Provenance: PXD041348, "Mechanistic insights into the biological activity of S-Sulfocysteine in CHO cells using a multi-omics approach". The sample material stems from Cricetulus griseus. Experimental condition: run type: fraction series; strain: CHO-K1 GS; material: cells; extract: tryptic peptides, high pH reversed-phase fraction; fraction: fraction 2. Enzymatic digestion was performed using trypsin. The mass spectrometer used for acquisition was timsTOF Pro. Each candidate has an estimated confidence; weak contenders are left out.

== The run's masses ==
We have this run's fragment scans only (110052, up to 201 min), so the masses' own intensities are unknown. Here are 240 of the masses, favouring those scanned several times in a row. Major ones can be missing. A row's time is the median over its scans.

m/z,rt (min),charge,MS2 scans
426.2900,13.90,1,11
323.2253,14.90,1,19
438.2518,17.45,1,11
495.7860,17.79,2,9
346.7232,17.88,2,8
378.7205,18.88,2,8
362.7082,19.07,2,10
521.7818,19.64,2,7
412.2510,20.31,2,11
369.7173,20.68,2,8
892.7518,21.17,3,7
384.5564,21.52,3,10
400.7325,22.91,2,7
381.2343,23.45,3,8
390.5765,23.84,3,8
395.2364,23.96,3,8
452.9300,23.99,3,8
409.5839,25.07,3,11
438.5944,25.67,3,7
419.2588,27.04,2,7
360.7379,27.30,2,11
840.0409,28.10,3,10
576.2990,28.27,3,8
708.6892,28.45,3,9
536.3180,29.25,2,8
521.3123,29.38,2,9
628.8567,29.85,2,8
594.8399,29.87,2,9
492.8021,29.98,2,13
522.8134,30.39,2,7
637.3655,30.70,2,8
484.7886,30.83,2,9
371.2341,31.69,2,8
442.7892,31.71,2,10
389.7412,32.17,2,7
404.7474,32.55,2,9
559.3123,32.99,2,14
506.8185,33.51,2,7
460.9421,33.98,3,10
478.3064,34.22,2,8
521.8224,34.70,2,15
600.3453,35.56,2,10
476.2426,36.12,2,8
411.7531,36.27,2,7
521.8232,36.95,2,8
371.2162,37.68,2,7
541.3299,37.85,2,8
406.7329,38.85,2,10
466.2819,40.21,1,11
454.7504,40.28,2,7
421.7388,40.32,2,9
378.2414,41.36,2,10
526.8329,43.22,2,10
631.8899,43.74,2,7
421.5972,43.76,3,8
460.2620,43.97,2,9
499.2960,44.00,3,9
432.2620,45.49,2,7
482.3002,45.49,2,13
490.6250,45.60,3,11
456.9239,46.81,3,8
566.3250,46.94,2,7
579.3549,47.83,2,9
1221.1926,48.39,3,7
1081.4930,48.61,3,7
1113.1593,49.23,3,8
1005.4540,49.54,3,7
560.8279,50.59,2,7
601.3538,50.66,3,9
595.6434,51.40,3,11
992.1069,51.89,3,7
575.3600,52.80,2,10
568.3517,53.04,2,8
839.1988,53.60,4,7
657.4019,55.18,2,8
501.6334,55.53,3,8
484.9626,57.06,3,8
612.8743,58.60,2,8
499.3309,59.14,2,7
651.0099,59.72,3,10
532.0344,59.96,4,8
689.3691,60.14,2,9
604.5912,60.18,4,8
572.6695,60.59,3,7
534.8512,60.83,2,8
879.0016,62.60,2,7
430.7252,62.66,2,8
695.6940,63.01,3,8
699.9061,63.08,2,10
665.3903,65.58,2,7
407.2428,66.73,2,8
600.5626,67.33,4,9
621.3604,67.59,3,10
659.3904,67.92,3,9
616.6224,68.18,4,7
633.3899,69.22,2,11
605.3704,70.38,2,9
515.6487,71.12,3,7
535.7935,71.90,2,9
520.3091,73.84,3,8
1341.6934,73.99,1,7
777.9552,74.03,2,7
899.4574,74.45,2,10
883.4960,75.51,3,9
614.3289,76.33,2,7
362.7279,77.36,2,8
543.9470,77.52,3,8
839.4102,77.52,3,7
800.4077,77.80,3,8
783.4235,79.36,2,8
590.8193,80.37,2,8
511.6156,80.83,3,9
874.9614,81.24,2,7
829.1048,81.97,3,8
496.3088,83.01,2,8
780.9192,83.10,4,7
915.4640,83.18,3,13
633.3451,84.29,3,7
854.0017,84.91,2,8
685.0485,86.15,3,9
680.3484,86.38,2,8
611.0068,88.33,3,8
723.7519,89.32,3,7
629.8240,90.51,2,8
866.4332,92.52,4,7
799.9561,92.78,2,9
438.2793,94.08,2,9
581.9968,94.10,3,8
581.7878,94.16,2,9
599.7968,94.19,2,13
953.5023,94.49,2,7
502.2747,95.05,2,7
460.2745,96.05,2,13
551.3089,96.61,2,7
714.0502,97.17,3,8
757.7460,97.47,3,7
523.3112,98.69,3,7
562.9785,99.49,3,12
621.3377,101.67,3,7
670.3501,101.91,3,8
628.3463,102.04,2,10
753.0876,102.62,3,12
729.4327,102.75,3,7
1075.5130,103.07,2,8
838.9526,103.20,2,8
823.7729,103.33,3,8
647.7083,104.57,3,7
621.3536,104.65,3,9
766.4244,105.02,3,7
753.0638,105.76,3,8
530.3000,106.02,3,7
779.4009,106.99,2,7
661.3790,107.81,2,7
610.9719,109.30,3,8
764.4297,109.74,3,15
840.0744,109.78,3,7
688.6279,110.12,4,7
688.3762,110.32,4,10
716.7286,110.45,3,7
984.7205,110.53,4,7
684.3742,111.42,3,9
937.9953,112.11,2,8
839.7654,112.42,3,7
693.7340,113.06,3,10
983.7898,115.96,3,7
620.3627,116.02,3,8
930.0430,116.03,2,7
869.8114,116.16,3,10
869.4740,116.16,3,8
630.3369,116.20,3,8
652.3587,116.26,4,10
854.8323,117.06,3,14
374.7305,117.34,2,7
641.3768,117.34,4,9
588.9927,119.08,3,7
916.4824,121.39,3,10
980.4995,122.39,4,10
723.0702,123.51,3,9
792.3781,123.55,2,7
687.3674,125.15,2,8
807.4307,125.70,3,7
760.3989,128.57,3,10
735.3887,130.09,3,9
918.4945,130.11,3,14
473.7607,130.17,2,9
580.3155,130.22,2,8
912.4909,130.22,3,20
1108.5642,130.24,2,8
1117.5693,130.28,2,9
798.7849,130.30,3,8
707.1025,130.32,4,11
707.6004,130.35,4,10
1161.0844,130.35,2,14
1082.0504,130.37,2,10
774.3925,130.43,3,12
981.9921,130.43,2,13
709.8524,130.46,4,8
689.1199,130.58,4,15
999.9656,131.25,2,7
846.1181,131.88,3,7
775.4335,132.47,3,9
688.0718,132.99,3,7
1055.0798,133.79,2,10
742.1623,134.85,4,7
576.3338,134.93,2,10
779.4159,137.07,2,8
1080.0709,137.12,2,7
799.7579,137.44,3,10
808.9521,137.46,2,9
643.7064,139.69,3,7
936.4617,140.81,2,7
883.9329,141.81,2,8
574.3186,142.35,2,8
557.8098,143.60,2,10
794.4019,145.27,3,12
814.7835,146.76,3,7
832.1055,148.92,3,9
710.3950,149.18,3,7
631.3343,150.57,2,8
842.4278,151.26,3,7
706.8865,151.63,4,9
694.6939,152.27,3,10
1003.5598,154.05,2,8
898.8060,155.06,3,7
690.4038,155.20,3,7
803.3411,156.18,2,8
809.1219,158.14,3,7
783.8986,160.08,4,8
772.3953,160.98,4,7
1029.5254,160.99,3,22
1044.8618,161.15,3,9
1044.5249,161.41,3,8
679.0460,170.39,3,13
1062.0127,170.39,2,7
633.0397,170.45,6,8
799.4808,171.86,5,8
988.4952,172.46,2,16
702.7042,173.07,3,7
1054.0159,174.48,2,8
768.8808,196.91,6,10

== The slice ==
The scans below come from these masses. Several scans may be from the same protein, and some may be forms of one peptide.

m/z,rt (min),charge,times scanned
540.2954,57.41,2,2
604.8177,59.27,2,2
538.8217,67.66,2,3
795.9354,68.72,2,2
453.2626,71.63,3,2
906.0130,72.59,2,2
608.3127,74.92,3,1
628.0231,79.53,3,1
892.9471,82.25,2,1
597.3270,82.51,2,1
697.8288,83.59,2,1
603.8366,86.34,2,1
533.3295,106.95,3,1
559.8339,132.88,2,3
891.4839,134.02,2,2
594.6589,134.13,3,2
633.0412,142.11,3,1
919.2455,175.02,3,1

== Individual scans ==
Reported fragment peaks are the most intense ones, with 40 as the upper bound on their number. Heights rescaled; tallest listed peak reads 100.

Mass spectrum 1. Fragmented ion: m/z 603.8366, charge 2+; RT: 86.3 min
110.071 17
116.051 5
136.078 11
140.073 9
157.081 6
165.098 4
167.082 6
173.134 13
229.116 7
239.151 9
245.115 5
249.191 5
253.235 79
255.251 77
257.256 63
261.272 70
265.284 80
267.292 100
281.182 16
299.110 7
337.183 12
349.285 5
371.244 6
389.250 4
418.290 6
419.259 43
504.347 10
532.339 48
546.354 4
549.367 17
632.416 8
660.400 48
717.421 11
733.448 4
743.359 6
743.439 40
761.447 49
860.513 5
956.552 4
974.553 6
Labelled peaks: 419.26 b1, 504.35 a2, 532.34 b2, 660.40 b3, 733.45 a4, 743.44 b4-H2O, 761.45 b4, 860.51 b5, 956.55 b6-H2O, 974.55 b6
Candidate: (+304.21)-NLQTVNVD
Reliability: confident, 98%

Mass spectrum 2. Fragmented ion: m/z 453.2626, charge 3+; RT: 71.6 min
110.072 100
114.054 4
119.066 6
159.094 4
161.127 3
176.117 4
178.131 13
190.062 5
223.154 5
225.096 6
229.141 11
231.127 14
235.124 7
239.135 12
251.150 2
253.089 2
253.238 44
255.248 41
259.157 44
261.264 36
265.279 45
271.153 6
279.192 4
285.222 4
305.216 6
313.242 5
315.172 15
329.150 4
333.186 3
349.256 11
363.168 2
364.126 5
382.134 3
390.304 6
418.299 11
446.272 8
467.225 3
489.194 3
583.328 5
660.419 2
Labelled peaks: 110.07 immonium H, 315.17 y3-H2O, 333.19 y3, 364.13 EDH-H2O internal, 382.13 EDH internal, 390.30 a1, 418.30 b1, 446.27 y4, 583.33 y5, 660.42 b3
Candidate: (+304.21)-IIEDHLASR
Reliability: confident, 98%

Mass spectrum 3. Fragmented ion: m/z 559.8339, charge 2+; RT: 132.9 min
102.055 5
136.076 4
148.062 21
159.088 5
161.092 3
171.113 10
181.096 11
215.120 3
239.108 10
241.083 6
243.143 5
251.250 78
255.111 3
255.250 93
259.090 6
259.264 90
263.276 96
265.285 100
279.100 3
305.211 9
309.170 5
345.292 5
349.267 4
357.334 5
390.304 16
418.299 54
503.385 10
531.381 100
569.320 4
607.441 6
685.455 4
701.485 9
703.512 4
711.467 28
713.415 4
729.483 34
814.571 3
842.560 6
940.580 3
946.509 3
Labelled peaks: 102.06 immonium E, 148.06 y1, 259.09 y2-H2O, 390.30 a1, 418.30 b1, 503.39 a2, 531.38 b2, 701.49 a4, 711.47 b4-H2O, 729.48 b4, 814.57 a5, 842.56 b5
Candidate: (+304.21)-IIPTLEE
Reliability: probable, 95%

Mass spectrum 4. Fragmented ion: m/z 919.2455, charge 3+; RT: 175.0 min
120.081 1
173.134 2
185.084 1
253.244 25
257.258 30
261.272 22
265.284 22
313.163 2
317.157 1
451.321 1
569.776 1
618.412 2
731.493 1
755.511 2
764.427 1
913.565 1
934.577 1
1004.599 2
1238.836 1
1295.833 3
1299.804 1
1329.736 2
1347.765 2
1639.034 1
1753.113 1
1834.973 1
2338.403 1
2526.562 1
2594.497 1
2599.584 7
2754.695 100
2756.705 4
Labelled peaks: 451.32 y1, 618.41 b3, 731.49 b4, 755.51 y8++, 913.57 precursor-NH3+++, 1004.60 b7, 1238.84 y5, 1295.83 y6, 1329.74 b10-H2O, 1347.77 b10, 1639.03 y9, 2338.40 y16
Candidate: (+304.21)-ILSISADIETIGEILK(+304.21)K(+304.21)
Reliability: probable, 90%

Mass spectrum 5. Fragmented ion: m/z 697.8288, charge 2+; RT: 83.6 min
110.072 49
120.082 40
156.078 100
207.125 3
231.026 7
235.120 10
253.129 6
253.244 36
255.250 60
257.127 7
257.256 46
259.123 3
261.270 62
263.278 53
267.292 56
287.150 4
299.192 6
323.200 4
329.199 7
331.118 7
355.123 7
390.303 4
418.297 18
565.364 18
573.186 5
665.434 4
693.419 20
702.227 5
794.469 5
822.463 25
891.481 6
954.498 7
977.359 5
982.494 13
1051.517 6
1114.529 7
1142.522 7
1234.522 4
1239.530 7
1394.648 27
Labelled peaks: 110.07 immonium H, 120.08 immonium F, 156.08 y1, 235.12 y2-H2O, 253.13 y2, 390.30 a1, 418.30 b1, 565.36 b2, 573.19 y4, 665.43 a3, 693.42 b3, 702.23 y5, 794.47 a4, 822.46 b4, 954.50 a5, 977.36 y7, 982.49 b5, 1114.53 a6, 1142.52 b6, 1394.65 precursor
Candidate: (+304.21)-LFQEC(+57.02)C(+57.02)PH
Reliability: confident, 99%

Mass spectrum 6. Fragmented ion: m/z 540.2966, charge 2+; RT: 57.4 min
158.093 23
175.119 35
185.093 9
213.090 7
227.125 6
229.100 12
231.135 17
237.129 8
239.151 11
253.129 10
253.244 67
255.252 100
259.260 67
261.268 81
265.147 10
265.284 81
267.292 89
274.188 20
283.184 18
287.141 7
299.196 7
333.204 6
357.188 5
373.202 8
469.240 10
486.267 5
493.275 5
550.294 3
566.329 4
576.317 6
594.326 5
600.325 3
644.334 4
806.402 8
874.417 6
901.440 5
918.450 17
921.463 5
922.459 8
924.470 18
Labelled peaks: 158.09 y1-NH3, 175.12 y1, 274.19 y2, 469.24 y4-NH3, 486.27 y4, 493.28 b2, 566.33 a3, 576.32 b3-H2O, 594.33 b3, 644.33 y6, 806.40 b5
Candidate: (+304.21)-MGTPDVR
Reliability: confident, 98%

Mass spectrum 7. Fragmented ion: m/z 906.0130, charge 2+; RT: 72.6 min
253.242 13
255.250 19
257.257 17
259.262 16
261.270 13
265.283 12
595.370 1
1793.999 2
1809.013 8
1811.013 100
Labelled peaks: 595.37 y3, 1811.01 precursor
Candidate: (+304.21)-LVNEQQAEGSK(+304.21)
Reliability: possible, 60%

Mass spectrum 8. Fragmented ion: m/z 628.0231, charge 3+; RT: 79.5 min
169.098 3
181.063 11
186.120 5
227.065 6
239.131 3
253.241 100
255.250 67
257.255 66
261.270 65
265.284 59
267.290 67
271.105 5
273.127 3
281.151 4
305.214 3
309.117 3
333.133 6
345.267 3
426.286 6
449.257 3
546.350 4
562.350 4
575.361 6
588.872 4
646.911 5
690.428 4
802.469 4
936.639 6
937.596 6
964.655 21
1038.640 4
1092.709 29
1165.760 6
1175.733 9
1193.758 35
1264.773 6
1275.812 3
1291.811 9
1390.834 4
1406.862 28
Labelled peaks: 305.21 tag ion, 426.29 b2++, 588.87 b5-NH3++, 646.91 b6++, 802.47 b9-NH3++, 936.64 a3, 964.66 b3, 1092.71 b4, 1165.76 a5, 1175.73 b5-H2O, 1193.76 b5, 1275.81 b6-NH3, 1406.86 b7
Candidate: (+304.21)-K(+304.21)NLQTVNVDEN
Reliability: confident, 98%

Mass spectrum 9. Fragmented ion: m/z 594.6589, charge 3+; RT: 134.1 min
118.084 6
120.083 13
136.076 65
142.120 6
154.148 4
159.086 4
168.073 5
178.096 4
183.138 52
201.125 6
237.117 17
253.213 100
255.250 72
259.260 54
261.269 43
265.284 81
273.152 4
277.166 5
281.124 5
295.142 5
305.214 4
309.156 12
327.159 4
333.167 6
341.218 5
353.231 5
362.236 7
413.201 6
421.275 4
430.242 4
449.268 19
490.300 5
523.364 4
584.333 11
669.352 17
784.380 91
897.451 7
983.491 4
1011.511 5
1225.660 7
Labelled peaks: 118.08 y1, 136.08 immonium Y, 305.21 tag ion, 362.24 b1, 421.28 a2, 449.27 b2, 584.33 a3, 669.35 b4, 784.38 b5, 1011.51 b8
Candidate: (+304.21)-GSYGDLGGPIITTQV
Reliability: confident, 99%

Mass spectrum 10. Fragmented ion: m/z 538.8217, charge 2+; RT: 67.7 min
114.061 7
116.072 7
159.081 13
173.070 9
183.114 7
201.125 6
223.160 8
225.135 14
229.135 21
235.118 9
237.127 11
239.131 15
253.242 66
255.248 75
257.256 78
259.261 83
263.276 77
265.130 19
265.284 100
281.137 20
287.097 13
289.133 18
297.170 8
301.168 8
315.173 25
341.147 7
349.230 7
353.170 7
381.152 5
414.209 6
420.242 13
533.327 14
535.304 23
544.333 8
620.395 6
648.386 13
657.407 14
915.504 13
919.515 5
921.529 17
Labelled peaks: 414.21 y4-NH3, 420.24 b1, 533.33 b2, 657.41 y6
Candidate: (+304.21)-DIINAAR
Reliability: likely, 80%

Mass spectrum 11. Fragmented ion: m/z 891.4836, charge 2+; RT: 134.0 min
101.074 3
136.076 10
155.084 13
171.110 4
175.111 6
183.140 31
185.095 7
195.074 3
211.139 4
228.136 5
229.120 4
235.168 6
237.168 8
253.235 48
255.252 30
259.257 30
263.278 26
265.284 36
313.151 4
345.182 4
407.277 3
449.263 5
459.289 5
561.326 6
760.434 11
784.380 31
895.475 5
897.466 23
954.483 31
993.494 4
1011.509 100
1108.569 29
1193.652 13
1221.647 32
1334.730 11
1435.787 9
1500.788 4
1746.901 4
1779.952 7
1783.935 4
Labelled peaks: 136.08 immonium Y, 228.14 y2-H2O, 229.12 y2-NH3, 561.33 y5, 784.38 b5, 897.47 b6, 954.48 b7, 993.49 b8-H2O, 1011.51 b8, 1108.57 b9, 1193.65 a10, 1221.65 b10, 1334.73 b11, 1435.79 b12
Candidate: (+304.21)-GSYGDLGGPIITTQV
Reliability: confident, 99%

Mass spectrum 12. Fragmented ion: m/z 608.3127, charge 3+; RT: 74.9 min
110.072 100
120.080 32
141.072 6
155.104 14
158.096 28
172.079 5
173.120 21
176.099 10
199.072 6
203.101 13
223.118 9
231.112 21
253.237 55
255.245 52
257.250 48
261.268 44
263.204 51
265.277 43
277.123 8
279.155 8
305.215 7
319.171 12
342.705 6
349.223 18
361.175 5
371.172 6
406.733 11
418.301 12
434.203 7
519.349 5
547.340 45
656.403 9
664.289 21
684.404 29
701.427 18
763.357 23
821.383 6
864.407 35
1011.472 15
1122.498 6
Labelled peaks: 110.07 immonium H, 120.08 immonium F, 305.22 tag ion, 319.17 y3, 342.71 b3++, 406.73 b4++, 418.30 b1, 434.20 y4, 519.35 a2, 547.34 b2, 656.40 a3, 664.29 y6, 684.40 b3, 763.36 y7, 864.41 y8, 1011.47 y9, 1122.50 y10-NH3
Candidate: (+304.21)-LEHQFTVTEDSGR
Reliability: confident, 99%

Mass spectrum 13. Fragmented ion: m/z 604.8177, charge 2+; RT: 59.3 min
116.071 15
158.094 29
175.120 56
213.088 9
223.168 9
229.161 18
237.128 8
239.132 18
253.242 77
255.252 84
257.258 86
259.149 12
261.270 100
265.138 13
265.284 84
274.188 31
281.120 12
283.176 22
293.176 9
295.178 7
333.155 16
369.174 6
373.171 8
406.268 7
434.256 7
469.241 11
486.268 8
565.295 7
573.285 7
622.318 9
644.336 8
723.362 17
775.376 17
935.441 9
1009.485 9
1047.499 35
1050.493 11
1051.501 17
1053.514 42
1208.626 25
Against scan 6, the neutral mass is about 129.04 Da heavier. Shared peaks include that scan's y1, y2, y4 and y6. Shifted by that mass: that scan's b2 to 622.32 (b3 here), b3 to 723.36 (b4 here), b5 to 935.44 (b6 here).
Labelled peaks: 158.09 y1-NH3, 175.12 y1, 274.19 y2, 406.27 a1, 434.26 b1, 469.24 y4-NH3, 486.27 y4, 565.30 b2, 622.32 b3, 644.34 y6, 723.36 b4, 775.38 y7, 935.44 b6, 1208.63 precursor
Candidate: (+304.21)-EMGTPDVR
Reliability: confident, 99%

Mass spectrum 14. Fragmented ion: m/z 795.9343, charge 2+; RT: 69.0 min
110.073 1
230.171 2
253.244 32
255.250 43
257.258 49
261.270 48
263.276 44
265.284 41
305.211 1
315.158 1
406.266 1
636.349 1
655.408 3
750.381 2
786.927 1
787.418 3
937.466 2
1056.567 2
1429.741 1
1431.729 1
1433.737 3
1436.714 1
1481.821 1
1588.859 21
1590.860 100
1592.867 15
Labelled peaks: 305.21 tag ion, 406.27 b1, 636.35 b3, 655.41 y3, 750.38 b4, 786.93 precursor-H2O++, 787.42 precursor-NH3++, 1056.57 y7, 1590.86 precursor
Candidate: (+304.21)-TETNGEFGK(+304.21)
Reliability: likely, 80%

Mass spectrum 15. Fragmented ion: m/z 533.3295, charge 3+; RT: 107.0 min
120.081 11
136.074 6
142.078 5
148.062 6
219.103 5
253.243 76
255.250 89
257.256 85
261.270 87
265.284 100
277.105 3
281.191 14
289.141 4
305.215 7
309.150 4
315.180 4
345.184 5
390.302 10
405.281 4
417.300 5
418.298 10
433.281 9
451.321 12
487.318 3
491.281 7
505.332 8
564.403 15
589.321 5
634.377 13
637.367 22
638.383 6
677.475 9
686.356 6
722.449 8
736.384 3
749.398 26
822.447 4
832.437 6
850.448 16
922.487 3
Labelled peaks: 305.22 tag ion, 390.30 a1, 418.30 b1, 451.32 y1, 487.32 b2-H2O, 505.33 b2, 564.40 y2, 634.38 b3, 749.40 b4, 822.45 a5, 832.44 b5-H2O, 850.45 b5
Candidate: (+304.21)-ISEDTAILK(+304.21)
Reliability: confident, 99%

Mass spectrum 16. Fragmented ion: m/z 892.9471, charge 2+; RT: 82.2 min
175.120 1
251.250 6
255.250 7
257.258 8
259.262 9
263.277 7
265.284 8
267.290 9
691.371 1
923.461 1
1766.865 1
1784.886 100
Labelled peaks: 175.12 y1, 691.37 b3, 923.46 y9, 1784.89 precursor
Candidate: (+304.21)-EAWGNPSSSYVAGR
Reliability: possible, 60%

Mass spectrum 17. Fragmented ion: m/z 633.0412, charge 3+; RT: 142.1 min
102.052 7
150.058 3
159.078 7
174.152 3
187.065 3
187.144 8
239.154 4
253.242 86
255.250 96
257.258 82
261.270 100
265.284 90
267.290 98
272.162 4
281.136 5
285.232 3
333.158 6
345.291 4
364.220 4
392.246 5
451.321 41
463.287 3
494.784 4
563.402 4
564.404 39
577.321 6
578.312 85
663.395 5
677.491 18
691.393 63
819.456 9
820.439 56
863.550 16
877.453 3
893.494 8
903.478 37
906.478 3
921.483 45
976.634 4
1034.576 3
Labelled peaks: 272.16 TIG internal, 392.25 b1, 451.32 y1, 463.29 b2, 564.40 y2, 578.31 b3, 677.49 y3, 691.39 b4, 820.44 b5, 863.55 y5, 893.49 a6, 903.48 b6-H2O, 921.48 b6, 976.63 y6, 1034.58 b7
Candidate: (+304.21)-SADIETIGEILK(+304.21)
Reliability: confident, 99%

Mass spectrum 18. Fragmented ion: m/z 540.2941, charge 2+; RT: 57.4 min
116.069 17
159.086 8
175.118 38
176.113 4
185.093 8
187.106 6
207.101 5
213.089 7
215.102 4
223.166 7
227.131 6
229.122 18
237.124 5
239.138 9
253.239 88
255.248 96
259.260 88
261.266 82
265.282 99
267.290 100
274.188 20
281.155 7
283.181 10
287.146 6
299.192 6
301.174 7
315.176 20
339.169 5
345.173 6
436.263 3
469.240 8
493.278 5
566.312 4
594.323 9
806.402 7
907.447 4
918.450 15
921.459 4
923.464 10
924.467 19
The same precursor as scan 6 and at about the same time. Shared peaks include that scan's b2, b3, b5, y1 and y2.
Labelled peaks: 175.12 y1, 274.19 y2, 436.26 b1, 469.24 y4-NH3, 493.28 b2, 594.32 b3, 806.40 b5
Candidate: (+304.21)-MGTPDVR
Reliability: possible, 60%

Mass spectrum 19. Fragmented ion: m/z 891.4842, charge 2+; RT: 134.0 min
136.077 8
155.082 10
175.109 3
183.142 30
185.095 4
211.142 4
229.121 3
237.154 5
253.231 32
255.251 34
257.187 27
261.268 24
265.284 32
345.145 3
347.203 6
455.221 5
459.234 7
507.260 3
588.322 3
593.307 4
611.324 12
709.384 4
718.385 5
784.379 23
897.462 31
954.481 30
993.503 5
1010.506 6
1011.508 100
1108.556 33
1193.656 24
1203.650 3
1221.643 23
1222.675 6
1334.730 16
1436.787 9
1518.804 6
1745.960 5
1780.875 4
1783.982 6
Same precursor as scan 11 and at about the same time. The peaks in common include scan 11's b5, b6, b7, b8, b9, b10 and b11.
Labelled peaks: 136.08 immonium Y, 155.08 GP internal, 211.14 PI internal, 229.12 y2-NH3, 784.38 b5, 897.46 b6, 954.48 b7, 993.50 b8-H2O, 1011.51 b8, 1108.56 b9, 1221.64 b10, 1334.73 b11, 1518.80 b13-H2O
Candidate: (+304.21)-GSYGDLGGPIITTQV
Reliability: confident, 99%

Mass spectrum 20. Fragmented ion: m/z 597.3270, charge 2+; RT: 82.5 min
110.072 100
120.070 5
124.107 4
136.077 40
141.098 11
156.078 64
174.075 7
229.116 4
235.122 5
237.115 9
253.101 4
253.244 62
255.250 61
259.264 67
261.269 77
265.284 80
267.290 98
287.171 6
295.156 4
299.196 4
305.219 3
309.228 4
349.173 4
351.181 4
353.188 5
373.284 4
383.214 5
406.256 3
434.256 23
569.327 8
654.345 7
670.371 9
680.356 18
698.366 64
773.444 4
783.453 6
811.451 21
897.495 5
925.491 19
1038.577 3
Labelled peaks: 110.07 immonium H, 136.08 immonium Y, 156.08 y1, 434.26 b1, 569.33 a2, 670.37 a3, 680.36 b3-H2O, 698.37 b3, 783.45 a4, 811.45 b4, 897.50 a5, 925.49 b5, 1038.58 b6
Candidate: (+304.21)-EYTINIH
Reliability: probable, 95%

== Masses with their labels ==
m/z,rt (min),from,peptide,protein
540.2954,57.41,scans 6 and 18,(+304.21)-MGTPDVR,Rpl31
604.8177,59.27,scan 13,(+304.21)-EMGTPDVR,Rpl31
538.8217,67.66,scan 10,(+304.21)-DIINAAR (uncertain),"Scly, if the peptide is right"
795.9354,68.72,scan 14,(+304.21)-TETNGEFGK(+304.21) (uncertain),"Hnrnpk, if the peptide is right"
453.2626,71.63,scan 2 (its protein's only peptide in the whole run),(+304.21)-IIEDHLASR,Histone PARylation factor 1 (A0A8C2QKW0) (rests on one peptide)
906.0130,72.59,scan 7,(+304.21)-LVNEQQAEGSK(+304.21) (uncertain),"Man2b1, if the peptide is right"
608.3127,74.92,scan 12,(+304.21)-LEHQFTVTEDSGR,Man2b1
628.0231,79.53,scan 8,(+304.21)-K(+304.21)NLQTVNVDEN,Rpl31
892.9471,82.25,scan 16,(+304.21)-EAWGNPSSSYVAGR (uncertain),"Scly, if the peptide is right"
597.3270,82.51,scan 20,(+304.21)-EYTINIH,Rpl31
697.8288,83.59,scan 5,(+304.21)-LFQEC(+57.02)C(+57.02)PH,Hnrnpk
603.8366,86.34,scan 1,(+304.21)-NLQTVNVD,Rpl31
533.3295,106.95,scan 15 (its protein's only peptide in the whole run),(+304.21)-ISEDTAILK(+304.21),Dyslexia-associated protein KIAA0319-like protein homolog isoform X2 (A0A9J7FE36) (rests on one peptide)
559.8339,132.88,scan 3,(+304.21)-IIPTLEE,Hnrnpk
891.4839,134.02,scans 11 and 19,(+304.21)-GSYGDLGGPIITTQV,Hnrnpk
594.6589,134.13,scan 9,(+304.21)-GSYGDLGGPIITTQV,Hnrnpk
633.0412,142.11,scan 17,(+304.21)-SADIETIGEILK(+304.21),Hnrnpk
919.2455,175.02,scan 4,(+304.21)-ILSISADIETIGEILK(+304.21)K(+304.21),Hnrnpk

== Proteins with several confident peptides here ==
- Scans 1, 6, 8, 13 and 20: 5 peptides of Large ribosomal subunit protein eL31 (Rpl31, G3HHK3). These scans cover residues 24-30, 56-63 and 115-125 of its 125 residues. Scan 18 may belong here too.
- Scans 3, 4, 5, 9, 11, 17 and 19: 5 peptides of Heterogeneous nuclear ribonucleoprotein K (Hnrnpk, A0A8C2MEP8). These scans cover residues 87-110, 180-187 and 378-392 of its 464 residues. Scan 14 may belong here too.